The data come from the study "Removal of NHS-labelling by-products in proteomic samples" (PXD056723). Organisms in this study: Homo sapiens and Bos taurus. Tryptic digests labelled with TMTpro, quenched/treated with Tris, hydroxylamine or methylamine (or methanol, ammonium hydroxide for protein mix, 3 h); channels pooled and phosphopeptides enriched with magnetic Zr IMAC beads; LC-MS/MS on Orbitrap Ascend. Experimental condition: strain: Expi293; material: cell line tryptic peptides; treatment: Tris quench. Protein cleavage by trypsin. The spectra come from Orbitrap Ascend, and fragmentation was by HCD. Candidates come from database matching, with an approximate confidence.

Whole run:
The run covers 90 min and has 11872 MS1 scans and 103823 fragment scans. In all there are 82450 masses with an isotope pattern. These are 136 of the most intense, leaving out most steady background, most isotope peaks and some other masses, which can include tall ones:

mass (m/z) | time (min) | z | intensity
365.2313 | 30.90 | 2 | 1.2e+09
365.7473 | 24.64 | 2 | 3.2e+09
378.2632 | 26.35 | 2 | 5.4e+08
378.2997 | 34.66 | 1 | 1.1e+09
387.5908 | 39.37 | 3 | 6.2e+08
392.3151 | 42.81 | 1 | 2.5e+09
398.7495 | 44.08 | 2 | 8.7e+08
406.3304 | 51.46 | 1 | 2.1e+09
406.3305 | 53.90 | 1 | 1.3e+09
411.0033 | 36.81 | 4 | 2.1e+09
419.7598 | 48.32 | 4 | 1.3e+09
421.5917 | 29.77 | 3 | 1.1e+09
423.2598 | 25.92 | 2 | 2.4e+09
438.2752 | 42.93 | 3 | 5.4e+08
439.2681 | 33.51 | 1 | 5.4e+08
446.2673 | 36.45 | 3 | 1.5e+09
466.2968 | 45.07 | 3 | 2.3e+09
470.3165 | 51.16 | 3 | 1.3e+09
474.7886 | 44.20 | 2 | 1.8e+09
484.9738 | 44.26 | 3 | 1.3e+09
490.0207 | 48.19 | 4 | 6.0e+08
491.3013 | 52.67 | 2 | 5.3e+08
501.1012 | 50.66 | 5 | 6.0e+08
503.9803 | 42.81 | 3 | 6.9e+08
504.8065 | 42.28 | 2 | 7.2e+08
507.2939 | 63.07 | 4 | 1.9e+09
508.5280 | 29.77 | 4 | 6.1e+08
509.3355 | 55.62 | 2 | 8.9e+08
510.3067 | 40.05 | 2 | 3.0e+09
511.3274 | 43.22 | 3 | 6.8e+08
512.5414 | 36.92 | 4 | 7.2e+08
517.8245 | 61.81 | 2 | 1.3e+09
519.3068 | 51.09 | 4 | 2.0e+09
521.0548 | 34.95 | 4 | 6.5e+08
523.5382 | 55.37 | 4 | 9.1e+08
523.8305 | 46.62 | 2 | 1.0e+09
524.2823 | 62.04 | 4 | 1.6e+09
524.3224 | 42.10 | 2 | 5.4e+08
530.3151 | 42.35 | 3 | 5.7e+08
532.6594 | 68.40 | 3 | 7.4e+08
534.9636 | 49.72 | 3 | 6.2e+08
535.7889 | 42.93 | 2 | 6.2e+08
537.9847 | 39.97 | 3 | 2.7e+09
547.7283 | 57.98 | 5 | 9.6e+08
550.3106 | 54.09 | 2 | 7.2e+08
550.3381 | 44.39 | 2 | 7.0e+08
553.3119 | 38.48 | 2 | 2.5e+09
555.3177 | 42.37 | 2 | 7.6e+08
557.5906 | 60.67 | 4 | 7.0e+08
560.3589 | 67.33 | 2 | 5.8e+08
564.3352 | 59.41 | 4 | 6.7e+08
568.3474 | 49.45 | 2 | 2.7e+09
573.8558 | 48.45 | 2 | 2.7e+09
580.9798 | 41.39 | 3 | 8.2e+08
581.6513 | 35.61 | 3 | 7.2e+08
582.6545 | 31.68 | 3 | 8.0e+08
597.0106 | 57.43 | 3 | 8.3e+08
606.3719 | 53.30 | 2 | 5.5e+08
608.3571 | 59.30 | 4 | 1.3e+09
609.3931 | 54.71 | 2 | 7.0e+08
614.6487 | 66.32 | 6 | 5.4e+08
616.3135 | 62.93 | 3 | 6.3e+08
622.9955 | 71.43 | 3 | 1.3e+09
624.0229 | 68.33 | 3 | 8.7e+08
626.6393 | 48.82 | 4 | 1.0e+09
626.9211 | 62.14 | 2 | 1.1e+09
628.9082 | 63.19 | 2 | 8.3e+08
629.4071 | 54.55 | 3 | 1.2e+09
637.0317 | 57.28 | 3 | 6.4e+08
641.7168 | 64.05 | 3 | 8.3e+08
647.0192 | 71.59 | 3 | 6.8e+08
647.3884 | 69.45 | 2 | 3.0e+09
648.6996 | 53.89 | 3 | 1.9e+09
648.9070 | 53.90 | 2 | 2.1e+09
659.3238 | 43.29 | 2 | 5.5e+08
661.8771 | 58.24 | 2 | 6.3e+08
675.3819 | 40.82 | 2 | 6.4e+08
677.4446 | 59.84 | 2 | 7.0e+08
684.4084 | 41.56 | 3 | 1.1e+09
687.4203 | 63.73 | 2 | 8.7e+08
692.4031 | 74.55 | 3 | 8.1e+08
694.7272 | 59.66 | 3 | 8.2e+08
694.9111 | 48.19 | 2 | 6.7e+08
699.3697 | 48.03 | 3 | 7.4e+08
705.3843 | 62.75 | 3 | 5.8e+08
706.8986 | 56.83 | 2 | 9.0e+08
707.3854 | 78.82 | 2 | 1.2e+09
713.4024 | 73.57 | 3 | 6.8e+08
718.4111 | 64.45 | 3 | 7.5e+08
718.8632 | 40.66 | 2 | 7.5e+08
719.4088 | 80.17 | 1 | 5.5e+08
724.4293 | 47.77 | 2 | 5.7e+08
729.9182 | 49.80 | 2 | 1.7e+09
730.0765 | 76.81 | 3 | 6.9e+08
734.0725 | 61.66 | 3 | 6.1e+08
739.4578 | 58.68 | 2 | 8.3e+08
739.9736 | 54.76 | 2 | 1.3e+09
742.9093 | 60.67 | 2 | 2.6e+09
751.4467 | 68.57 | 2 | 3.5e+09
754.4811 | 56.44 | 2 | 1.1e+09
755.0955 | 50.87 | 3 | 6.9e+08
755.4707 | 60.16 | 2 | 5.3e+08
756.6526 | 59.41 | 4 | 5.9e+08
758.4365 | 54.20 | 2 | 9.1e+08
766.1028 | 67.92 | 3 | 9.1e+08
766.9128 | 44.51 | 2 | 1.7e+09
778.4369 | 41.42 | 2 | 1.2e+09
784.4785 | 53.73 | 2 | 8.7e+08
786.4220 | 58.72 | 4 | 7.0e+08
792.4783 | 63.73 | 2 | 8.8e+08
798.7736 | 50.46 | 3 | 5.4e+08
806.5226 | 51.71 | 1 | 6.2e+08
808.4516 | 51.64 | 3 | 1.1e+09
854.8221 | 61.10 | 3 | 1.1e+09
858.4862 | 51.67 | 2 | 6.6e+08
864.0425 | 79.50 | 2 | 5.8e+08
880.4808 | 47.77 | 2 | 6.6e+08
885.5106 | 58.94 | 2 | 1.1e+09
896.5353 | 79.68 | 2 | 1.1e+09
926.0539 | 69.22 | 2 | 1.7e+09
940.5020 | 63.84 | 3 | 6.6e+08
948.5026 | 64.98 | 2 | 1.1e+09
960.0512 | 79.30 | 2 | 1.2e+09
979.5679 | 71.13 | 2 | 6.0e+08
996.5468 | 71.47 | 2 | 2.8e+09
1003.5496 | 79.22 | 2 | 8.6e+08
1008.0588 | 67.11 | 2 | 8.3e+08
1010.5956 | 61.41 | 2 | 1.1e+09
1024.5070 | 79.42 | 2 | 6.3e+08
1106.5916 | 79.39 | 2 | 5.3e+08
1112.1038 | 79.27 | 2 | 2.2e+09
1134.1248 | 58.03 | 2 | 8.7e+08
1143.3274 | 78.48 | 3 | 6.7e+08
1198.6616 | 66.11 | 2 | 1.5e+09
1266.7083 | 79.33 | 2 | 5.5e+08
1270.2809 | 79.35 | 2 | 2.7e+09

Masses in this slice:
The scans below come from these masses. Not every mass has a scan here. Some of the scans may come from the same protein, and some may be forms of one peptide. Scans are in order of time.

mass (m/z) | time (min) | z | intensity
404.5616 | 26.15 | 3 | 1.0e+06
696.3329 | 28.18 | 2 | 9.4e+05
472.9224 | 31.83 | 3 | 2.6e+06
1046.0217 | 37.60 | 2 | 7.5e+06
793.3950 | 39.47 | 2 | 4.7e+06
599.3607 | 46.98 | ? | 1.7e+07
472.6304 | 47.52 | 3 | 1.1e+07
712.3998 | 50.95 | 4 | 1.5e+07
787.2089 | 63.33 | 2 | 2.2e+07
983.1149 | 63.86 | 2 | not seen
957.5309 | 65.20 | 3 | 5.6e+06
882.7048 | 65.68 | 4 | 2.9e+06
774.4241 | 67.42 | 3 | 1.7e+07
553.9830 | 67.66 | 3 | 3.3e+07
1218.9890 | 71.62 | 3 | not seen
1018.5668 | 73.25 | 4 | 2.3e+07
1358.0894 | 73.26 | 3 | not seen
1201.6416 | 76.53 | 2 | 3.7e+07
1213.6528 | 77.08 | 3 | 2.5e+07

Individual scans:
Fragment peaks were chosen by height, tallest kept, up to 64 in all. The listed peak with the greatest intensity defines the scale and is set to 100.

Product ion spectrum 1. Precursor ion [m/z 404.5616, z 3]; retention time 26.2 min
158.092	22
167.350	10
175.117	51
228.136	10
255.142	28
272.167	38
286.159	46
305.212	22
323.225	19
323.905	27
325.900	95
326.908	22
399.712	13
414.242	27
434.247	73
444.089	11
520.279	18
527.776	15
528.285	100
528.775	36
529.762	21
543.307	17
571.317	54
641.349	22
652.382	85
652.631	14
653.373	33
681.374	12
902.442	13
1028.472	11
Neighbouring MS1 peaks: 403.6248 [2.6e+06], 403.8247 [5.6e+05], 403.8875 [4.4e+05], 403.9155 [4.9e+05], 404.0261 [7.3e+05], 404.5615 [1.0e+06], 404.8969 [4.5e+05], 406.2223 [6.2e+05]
Interpretation: [TMTpro]-EHLNAAPR
Match probability: 99%
Protein: Origin recognition complex subunit 3 (ORC3, Q9UBD5)
Peak assignments: y1 175.117, y2 272.167, y4 414.242, y5 528.285, b1 434.247, b2 571.317, b2++ 286.159, y1-NH3 158.092, y2-NH3 255.142, a2 543.307, intact tag 305.212

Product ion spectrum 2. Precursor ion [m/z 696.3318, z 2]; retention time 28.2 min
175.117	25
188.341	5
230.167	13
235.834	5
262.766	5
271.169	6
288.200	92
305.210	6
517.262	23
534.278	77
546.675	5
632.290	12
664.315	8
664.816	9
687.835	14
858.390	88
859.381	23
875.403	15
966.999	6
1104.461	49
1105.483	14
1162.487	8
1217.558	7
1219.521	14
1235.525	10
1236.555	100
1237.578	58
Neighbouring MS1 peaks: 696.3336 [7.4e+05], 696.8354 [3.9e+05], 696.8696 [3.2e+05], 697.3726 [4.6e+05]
Interpretation: [TMTpro]-GGDPEDNDIR
Match probability: 50%
Other possibilities: [TMTpro]-GGDPEDNDLR 50%
These differ only by I and L, which have the same mass.
Protein: Mannosyl-oligosaccharide 1,2-alpha-mannosidase IB (MAN1A2, O60476)
Peak assignments (best match): y1 175.117, y2 288.200, y4 517.262, y5 632.290, y7 858.390, b3 534.278, b6 875.403, b8 1104.461, b9 1217.558, y2-NH3 271.169, precursor-NH3++ 687.835, intact tag 305.210

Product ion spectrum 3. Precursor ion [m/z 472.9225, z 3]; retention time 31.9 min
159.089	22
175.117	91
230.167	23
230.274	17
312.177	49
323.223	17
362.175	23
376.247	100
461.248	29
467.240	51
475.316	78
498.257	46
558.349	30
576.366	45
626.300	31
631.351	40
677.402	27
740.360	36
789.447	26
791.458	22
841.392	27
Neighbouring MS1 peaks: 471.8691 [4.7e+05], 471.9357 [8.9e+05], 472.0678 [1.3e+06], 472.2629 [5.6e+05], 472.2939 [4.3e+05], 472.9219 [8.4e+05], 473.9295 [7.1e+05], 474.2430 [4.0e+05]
Interpretation: [TMTpro]-AVTTNQWHR
Match probability: 99%
Protein: SEC23-interacting protein (SEC23IP, Q9Y6Y8)
Peak assignments: y1 175.117, y2 312.177, y3 498.257, y4 626.300, y5 740.360, y6 841.392, b1 376.247, b2 475.316, b3 576.366, b4 677.402, b5 791.458, y5-NH3++ 362.175, b3-H2O 558.349, precursor-NH3+++ 467.240, imm. W 159.089

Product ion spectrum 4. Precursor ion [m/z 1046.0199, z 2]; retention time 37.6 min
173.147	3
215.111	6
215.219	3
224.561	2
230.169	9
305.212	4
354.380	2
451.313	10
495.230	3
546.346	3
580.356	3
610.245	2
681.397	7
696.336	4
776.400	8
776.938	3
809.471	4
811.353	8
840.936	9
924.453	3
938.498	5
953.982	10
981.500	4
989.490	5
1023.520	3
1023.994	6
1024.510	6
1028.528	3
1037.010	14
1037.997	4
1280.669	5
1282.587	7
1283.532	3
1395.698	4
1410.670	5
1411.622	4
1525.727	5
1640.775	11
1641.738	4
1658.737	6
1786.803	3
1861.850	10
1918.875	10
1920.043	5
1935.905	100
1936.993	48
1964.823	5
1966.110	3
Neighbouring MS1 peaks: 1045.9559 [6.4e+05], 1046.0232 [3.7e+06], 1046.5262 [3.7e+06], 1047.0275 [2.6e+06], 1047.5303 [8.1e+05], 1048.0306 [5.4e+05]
Interpretation: [Acetyl]-AAPEERDLTQEQTEK[TMTpro]
Match probability: 99%
Protein: FAS-associated factor 2 (FAF2, Q96CS3)
Peak assignments: y1 451.313, y2 580.356, y3 681.397, y4 809.471, y5 938.498, y8 1280.669, y9 1395.698, y10++ 776.400, y11++ 840.936, y13++ 953.982, y14++ 989.490, b6 696.336, b7 811.353, b8 924.453, b11 1282.587, b12 1410.670, precursor-H2O++ 1037.010, intact tag 305.212

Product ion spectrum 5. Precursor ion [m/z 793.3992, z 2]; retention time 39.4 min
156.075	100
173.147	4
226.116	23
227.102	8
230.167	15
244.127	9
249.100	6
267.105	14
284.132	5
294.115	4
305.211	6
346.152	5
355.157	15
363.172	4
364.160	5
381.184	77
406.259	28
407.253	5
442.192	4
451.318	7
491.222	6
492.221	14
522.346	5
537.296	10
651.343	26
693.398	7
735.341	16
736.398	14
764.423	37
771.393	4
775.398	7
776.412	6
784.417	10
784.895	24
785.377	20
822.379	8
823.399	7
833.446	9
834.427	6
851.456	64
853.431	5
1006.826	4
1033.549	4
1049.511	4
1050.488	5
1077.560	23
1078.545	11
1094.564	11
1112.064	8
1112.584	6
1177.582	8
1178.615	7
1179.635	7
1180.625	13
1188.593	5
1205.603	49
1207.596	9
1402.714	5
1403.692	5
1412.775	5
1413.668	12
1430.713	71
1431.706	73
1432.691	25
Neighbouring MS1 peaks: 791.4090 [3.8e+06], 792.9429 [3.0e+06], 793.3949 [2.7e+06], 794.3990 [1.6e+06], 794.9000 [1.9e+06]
Interpretation: [TMTpro]-TMNISPEQPQH
Match probability: 99%
Protein: SEC23-interacting protein (SEC23IP, Q9Y6Y8)
Peak assignments: y1 156.075, y2 284.132, y3 381.184, y6 735.341, y7 822.379, b1 406.259, b2 537.296, b3 651.343, b4 764.423, b5 851.456, b7 1077.560, b8 1205.603, b10 1430.713, y2-NH3 267.105, y3-H2O 363.172, y3-NH3 364.160, y4-NH3 492.221, b5-H2O 833.446, b5-NH3 834.427, b8-NH3 1188.593, b10-NH3 1413.668, a10 1402.714, int(QP) 226.116, int(PE) 227.102, int(PEQ) 355.157, int(SPEQ) 442.192, intact tag 305.211, b10 isotope 1431.706

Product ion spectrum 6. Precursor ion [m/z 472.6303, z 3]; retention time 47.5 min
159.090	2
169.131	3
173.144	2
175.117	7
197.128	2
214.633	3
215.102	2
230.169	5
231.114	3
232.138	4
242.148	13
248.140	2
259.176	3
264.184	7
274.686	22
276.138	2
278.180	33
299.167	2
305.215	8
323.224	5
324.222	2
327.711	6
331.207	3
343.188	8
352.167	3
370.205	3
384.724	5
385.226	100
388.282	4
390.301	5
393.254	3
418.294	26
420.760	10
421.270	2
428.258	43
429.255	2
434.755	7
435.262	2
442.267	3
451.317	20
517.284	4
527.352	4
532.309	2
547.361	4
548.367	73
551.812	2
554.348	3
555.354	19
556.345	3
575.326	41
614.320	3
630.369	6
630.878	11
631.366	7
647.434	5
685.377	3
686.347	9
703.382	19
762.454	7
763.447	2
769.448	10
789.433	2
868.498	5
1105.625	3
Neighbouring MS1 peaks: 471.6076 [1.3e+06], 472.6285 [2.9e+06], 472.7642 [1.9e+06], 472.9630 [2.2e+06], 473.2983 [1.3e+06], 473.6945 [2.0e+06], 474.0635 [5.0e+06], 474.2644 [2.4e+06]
Interpretation: [TMTpro]-LHVDVPK[TMTpro]
Match probability: 99%
Protein: Small ribosomal subunit protein uS10m (MRPS10, P82664)
Peak assignments: y1 451.317, y2 548.367, y2++ 274.686, y3 647.434, y3++ 324.222, y4 762.454, b1 418.294, b2 555.354, b2++ 278.180, b3++ 327.711, b4 769.448, b4++ 385.226, b5 868.498, b5++ 434.755, a1 390.301, a2 527.352, int(VP-CO) 169.131, int(VP) 197.128, int(VD) 215.102

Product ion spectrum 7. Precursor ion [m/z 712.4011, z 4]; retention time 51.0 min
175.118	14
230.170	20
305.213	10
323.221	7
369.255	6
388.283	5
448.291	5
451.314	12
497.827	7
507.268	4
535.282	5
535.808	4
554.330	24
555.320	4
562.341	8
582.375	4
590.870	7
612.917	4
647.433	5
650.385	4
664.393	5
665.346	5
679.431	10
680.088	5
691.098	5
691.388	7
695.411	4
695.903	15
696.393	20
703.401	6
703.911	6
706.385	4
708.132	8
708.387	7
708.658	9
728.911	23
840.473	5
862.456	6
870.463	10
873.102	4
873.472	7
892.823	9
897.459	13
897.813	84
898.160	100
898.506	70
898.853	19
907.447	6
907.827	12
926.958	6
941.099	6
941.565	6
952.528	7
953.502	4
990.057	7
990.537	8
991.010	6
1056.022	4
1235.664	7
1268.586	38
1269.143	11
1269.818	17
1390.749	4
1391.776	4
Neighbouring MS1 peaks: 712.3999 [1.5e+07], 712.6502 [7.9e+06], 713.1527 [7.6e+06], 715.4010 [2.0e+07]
Interpretation: [TMTpro]-K[TMTpro]GTVEGFEPADNK[TMTpro]C[Carbamidomethyl]LLR
Match probability: 99%
Protein: Signal recognition particle 14 kDa protein (SRP14, P37108)
Peak assignments: y1 175.118, y6++ 554.330, y9 1390.749, y9++ 695.903, y10+++ 507.268, y12++ 862.456, y13++ 926.958, b1++ 369.255, b3++ 448.291, b4++ 497.827, b5++ 562.341, b6++ 590.870, b7++ 664.393, b8++ 728.911, b11++ 870.463, precursor-NH3++++ 708.132, intact tag 305.213, precursor-NH3++++ isotope 708.387

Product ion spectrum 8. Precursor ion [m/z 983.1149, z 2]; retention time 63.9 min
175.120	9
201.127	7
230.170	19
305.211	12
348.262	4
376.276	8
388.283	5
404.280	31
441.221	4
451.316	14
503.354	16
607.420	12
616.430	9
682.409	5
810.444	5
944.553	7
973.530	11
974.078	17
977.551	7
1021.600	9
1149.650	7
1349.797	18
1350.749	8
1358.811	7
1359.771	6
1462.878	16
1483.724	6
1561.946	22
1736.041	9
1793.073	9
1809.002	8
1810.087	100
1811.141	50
Interpretation: [TMTpro]-VVISLQLTAEK[TMTpro]R
Match probability: 90%
Protein: Peroxiredoxin-6 (PRDX6, P30041)
Peak assignments: y1 175.120, y2 607.420, y9 1349.797, y10 1462.878, y11 1561.946, b1 404.280, b3 616.430, b10 1358.811, intact tag 305.211

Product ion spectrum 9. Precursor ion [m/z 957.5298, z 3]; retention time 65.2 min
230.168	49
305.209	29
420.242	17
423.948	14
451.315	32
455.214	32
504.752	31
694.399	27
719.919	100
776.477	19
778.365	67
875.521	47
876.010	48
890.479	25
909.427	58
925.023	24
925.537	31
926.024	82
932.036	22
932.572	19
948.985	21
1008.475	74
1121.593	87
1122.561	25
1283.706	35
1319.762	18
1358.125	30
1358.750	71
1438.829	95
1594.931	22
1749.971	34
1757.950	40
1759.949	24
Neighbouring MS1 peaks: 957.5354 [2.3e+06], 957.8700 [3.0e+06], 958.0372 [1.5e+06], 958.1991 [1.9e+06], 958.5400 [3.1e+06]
Interpretation: [TMTpro]-DGDSVMVLPTIPEEEAK[TMTpro]K[TMTpro]
Match probability: 90%
Protein: Peroxiredoxin-6 (PRDX6, P30041)
Peak assignments: y1 451.315, y7 1438.829, y7++ 719.919, y8++ 776.477, y10++ 875.521, b1 420.242, b6 909.427, b8 1121.593

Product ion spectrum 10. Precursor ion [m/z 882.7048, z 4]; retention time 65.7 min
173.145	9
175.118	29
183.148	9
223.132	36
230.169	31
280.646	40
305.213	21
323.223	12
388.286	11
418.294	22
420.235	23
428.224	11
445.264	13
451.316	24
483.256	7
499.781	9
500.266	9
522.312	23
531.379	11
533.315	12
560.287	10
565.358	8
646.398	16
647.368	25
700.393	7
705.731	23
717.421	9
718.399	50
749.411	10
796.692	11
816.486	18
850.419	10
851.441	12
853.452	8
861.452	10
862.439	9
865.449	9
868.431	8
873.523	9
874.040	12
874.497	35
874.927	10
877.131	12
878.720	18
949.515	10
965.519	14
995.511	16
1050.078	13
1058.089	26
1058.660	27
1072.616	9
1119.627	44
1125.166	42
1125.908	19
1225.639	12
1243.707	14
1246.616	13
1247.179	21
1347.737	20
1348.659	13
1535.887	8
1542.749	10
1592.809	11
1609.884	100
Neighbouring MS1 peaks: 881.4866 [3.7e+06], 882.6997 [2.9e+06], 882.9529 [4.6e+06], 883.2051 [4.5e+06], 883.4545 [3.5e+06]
Interpretation: [TMTpro]-DINAYNC[Carbamidomethyl]EEPTEK[TMTpro]LPFPIIDDRNR
Match probability: 90%
Protein: Peroxiredoxin-6 (PRDX6, P30041)
Peak assignments: y1 175.118, y3 445.264, y3++ 223.132, y4 560.287, y4++ 280.646, y8++ 499.781, y15++ 1058.089, y15+++ 705.731, b1 420.235, b2 533.315, b3 647.368, b4 718.399, b6 995.511, y10-NH3 1225.639, b4-H2O 700.393, intact tag 305.213

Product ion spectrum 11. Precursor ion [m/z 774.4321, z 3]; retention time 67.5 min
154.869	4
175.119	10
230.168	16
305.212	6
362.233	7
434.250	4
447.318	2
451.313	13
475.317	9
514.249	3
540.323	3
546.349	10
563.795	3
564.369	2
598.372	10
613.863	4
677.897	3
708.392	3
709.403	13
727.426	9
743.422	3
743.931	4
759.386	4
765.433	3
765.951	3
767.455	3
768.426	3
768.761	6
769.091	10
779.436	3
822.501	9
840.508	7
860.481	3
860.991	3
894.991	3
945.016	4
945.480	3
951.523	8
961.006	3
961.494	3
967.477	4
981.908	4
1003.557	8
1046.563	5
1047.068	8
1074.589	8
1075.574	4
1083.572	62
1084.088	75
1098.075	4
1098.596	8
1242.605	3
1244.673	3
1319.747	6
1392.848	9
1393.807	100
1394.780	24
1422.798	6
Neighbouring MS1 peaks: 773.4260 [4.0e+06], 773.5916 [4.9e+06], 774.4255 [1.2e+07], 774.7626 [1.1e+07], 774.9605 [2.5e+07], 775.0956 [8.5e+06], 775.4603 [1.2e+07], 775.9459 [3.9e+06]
Interpretation: [TMTpro]-EVNK[TMTpro]FQMAYSNLLR
Match probability: 90%
Protein: Signal recognition particle 14 kDa protein (SRP14, P37108)
Peak assignments: y1 175.119, y6 765.433, y12++ 894.991, b1 434.250, b5++ 613.863, b6++ 677.897, b7++ 743.422, b9++ 860.481, b11++ 961.006, precursor-H2O+++ 768.426, precursor-NH3+++ 768.761, intact tag 305.212, precursor-NH3+++ isotope 769.091

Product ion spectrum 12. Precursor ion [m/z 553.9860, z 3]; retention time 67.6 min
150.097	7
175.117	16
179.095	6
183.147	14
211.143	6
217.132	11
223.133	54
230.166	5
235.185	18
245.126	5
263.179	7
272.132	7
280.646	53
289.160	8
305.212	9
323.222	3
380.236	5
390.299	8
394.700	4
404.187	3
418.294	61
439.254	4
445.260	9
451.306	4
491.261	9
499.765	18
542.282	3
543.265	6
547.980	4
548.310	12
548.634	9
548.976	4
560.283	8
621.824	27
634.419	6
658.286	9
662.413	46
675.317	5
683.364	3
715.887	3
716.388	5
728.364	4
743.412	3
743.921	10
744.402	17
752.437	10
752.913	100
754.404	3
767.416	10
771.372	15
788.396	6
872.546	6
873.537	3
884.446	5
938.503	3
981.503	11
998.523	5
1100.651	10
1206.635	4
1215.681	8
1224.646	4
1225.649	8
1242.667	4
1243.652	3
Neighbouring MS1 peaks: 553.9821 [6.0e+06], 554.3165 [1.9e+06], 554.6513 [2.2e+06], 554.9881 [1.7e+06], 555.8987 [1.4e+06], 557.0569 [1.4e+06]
Compared with scan 10, the neutral mass is about 1867.85 Da lighter. The peaks in common include scan 10's y1, y3, y3++, y4 and y4++.
Interpretation: [TMTpro]-LPFPIIDDRNR
Match probability: 99%
Protein: Peroxiredoxin-6 (PRDX6, P30041)
Peak assignments: y1 175.117, y2 289.160, y3 445.260, y3++ 223.133, y4 560.283, y4++ 280.646, y5 675.317, y6 788.396, y6++ 394.700, y8 998.523, y8++ 499.765, y10 1242.667, y10++ 621.824, b1 418.294, b3 662.413, b5 872.546, b7 1100.651, b8 1215.681, b10++ 743.412, y2-NH3 272.132, y4-H2O 542.282, y4-NH3 543.265, y5-NH3 658.286, y6-NH3 771.372, y7-NH3 884.446, y8-NH3 981.503, y8-NH3++ 491.261, y10-H2O 1224.646, a1 390.299, a3 634.419, precursor-H2O+++ 547.980, precursor-NH3+++ 548.310, int(PI-CO) 183.147, int(PI) 211.143, int(PF-CO) 217.132, int(PF) 245.126, int(PFPIID) 683.364, intact tag 305.212

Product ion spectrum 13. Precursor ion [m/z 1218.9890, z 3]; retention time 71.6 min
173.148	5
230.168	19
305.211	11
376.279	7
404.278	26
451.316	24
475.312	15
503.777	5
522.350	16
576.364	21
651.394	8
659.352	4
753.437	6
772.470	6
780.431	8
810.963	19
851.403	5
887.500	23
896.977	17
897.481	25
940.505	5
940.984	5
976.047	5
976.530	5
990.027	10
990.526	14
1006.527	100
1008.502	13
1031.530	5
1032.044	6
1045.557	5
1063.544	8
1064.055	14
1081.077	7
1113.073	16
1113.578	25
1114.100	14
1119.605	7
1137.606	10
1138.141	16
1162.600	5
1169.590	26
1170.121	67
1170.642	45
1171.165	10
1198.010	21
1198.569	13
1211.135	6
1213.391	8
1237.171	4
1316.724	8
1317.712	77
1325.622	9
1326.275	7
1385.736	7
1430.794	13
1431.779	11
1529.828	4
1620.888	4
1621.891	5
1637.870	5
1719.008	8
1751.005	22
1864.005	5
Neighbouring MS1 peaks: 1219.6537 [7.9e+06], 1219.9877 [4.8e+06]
Interpretation: [TMTpro]-VATPVDWK[TMTpro]DGDSVM[Oxidation]VLPTIPEEEAK[TMTpro]
Match probability: 99%
Protein: Peroxiredoxin-6 (PRDX6, P30041)
Peak assignments: y1 451.316, y2 522.350, y3 651.394, y4 780.431, y6 1006.527, y6++ 503.777, y7 1119.605, y9 1317.712, y9++ 659.352, y10 1430.794, y11 1529.828, b1 404.278, b2 475.312, b3 576.364, b5 772.470, b6 887.500, b8++ 753.437, b9 1620.888, b9++ 810.963, b11++ 896.977, b12++ 940.505, b13++ 990.027, b14++ 1063.544, b15++ 1113.073, b19-NH3++ 1316.724, a1 376.279, int(PVDWK[TMTpro]D) 1045.557, intact tag 305.211, b11++ isotope 897.481, b13++ isotope 990.526, b14++ isotope 1064.055, b15++ isotope 1113.578, b9 isotope 1621.891

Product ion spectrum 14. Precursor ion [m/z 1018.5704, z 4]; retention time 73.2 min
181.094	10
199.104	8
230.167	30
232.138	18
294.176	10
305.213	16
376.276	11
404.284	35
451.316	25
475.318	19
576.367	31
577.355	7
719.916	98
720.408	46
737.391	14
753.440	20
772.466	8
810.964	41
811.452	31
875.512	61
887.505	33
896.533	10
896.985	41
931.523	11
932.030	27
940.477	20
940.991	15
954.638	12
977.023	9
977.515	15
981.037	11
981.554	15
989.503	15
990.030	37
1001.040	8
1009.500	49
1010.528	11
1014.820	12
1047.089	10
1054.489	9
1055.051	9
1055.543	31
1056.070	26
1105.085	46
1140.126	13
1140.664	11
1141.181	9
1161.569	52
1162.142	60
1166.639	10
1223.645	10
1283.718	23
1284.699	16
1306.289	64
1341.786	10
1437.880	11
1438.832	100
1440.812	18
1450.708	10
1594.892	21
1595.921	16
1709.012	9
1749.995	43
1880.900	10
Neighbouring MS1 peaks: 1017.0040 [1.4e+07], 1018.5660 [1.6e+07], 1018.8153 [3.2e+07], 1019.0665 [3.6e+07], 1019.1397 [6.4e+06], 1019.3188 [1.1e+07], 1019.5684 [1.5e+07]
Compared with scan 9, the neutral mass is about 1200.68 Da heavier. Recurring here: that scan's y1, y7, y7++ and y10++.
Interpretation: [TMTpro]-VATPVDWK[TMTpro]DGDSVMVLPTIPEEEAK[TMTpro]K[TMTpro]
Match probability: 99%
Protein: Peroxiredoxin-6 (PRDX6, P30041)
Peak assignments: y1 451.316, y3 954.638, y6 1341.786, y7 1438.832, y7++ 719.916, y10 1749.995, y10++ 875.512, y13++ 1047.089, y18++ 1283.718, b1 404.284, b2 475.318, b3 576.367, b6 887.505, b8++ 753.440, b9++ 810.964, b11++ 896.985, b13++ 990.030, b14++ 1055.543, b15++ 1105.085, b13-H2O++ 981.037, intact tag 305.213

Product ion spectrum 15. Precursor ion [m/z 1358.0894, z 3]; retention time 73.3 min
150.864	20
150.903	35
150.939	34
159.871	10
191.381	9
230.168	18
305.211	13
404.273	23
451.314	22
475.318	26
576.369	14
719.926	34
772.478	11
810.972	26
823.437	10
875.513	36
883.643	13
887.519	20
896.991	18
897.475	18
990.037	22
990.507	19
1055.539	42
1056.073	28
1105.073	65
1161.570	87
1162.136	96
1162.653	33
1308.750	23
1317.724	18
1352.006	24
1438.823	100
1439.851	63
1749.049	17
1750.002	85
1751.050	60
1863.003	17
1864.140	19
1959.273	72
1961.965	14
Interpretation: [TMTpro]-VATPVDWK[TMTpro]DGDSVMVLPTIPEEEAK[TMTpro]K[TMTpro] isolated at M+1
Match probability: 90%
Protein: Peroxiredoxin-6 (PRDX6, P30041)
Peak assignments: y1 451.314, y7 1438.823, y7++ 719.926, y10 1750.002, y10++ 875.513, b2 475.318, b3 576.369, b5 772.478, b6 887.519, b9++ 810.972, b11++ 896.991, b13++ 990.037, b15++ 1105.073, b12-NH3 1863.003, intact tag 305.211

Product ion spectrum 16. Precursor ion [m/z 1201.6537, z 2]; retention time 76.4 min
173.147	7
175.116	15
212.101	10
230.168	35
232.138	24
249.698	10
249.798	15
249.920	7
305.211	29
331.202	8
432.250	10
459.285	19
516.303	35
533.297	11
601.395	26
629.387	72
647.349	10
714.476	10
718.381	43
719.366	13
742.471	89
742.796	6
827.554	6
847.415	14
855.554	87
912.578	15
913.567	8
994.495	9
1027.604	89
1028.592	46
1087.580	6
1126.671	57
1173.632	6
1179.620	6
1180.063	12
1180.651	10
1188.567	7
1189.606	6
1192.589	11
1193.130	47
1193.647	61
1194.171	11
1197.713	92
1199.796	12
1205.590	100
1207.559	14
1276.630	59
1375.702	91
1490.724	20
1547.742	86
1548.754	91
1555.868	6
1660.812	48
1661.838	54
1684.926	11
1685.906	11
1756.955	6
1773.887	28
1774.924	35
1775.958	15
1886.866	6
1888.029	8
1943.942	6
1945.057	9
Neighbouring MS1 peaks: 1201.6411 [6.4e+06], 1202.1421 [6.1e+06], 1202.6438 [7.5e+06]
Interpretation: [TMTpro]-PGGLLLGDVAPNFEANTTVGR
Match probability: 90%
Protein: Peroxiredoxin-6 (PRDX6, P30041)
Peak assignments: y1 175.116, y2 232.138, y3 331.202, y4 432.250, y5 533.297, y6 647.349, y7 718.381, y8 847.415, y9 994.495, y11 1205.590, y12 1276.630, y13 1375.702, y14 1490.724, y15 1547.742, y16 1660.812, y17 1773.887, b2 459.285, b3 516.303, b4 629.387, b5 742.471, b6 855.554, b7 912.578, b8 1027.604, b9 1126.671, b10 1197.713, b13 1555.868, b14 1684.926, y11-NH3 1188.567, a4 601.395, a5 714.476, precursor-NH3++ 1193.130, int(PN) 212.101, intact tag 305.211, y15 isotope 1548.754

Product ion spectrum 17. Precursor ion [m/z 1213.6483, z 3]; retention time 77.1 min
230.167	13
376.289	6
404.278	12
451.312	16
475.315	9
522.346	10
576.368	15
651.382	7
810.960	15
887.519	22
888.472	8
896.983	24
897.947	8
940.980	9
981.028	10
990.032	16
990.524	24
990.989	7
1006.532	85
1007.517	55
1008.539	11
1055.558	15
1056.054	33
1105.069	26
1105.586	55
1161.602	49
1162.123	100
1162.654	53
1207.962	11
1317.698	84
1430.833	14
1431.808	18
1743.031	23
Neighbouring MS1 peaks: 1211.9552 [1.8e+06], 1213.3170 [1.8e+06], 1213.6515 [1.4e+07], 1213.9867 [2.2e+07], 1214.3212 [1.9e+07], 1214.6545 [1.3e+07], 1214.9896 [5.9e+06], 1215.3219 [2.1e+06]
Relative to scan 13, this peptide measures about 16.02 Da lighter. Shared peaks include that scan's b6, b9++, b11++, b13++, y1, y2, y6 and y9. Moved by the same mass, divided by the ion's charge: that scan's b15++ to 1105.069.
Interpretation: [TMTpro]-VATPVDWK[TMTpro]DGDSVMVLPTIPEEEAK[TMTpro]
Match probability: 99%
Protein: Peroxiredoxin-6 (PRDX6, P30041)
Peak assignments: y1 451.312, y2 522.346, y6 1006.532, y9 1317.698, y10 1430.833, b1 404.278, b2 475.315, b3 576.368, b6 887.519, b9++ 810.960, b11++ 896.983, b13++ 990.032, b14++ 1055.558, b15++ 1105.069, b11-NH3++ 888.472, b13-H2O++ 981.028, a1 376.289, precursor-NH3+++ 1207.962, b14++ isotope 1056.054

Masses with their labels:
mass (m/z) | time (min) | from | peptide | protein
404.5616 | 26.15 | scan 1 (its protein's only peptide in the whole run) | [TMTpro]-EHLNAAPR | ORC3 (rests on one peptide)
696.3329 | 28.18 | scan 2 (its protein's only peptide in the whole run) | [TMTpro]-GGDPEDNDIR (I or L uncertain) | MAN1A2 (rests on one peptide)
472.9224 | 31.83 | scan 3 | [TMTpro]-AVTTNQWHR | SEC23IP
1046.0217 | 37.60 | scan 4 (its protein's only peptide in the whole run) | [Acetyl]-AAPEERDLTQEQTEK[TMTpro] | FAF2 (rests on one peptide)
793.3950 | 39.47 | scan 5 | [TMTpro]-TMNISPEQPQH | SEC23IP
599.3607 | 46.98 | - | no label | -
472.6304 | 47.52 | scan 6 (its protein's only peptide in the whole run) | [TMTpro]-LHVDVPK[TMTpro] | MRPS10 (rests on one peptide)
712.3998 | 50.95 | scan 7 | [TMTpro]-K[TMTpro]GTVEGFEPADNK[TMTpro]C[Carbamidomethyl]LLR | SRP14
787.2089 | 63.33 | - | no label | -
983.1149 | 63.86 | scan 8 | [TMTpro]-VVISLQLTAEK[TMTpro]R | PRDX6
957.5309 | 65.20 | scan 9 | [TMTpro]-DGDSVMVLPTIPEEEAK[TMTpro]K[TMTpro] | PRDX6
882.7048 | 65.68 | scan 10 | [TMTpro]-DINAYNC[Carbamidomethyl]EEPTEK[TMTpro]LPFPIIDDRNR | PRDX6
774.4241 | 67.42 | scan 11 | [TMTpro]-EVNK[TMTpro]FQMAYSNLLR | SRP14
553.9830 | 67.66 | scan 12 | [TMTpro]-LPFPIIDDRNR | PRDX6
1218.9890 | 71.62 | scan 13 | [TMTpro]-VATPVDWK[TMTpro]DGDSVM[Oxidation]VLPTIPEEEAK[TMTpro] | PRDX6
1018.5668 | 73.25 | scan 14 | [TMTpro]-VATPVDWK[TMTpro]DGDSVMVLPTIPEEEAK[TMTpro]K[TMTpro] | PRDX6
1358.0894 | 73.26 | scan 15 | [TMTpro]-VATPVDWK[TMTpro]DGDSVMVLPTIPEEEAK[TMTpro]K[TMTpro] isolated at M+1 | PRDX6
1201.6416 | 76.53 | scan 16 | [TMTpro]-PGGLLLGDVAPNFEANTTVGR | PRDX6
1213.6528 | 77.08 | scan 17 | [TMTpro]-VATPVDWK[TMTpro]DGDSVMVLPTIPEEEAK[TMTpro] | PRDX6

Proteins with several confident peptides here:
- Scans 3 and 5: 2 peptides of SEC23-interacting protein (SEC23IP, Q9Y6Y8). These scans cover residues 373-381 and 990-1000 of its 1000 residues.
- Scans 7 and 11: 2 peptides of Signal recognition particle 14 kDa protein (SRP14, P37108). These scans cover residues 43-59 and 75-88 of its 136 residues.
- Scans 8, 9, 10, 12, 13, 14, 15, 16 and 17: 7 peptides of Peroxiredoxin-6 (PRDX6, P30041). These scans cover residues 2-22, 85-108 and 163-200 of its 224 residues.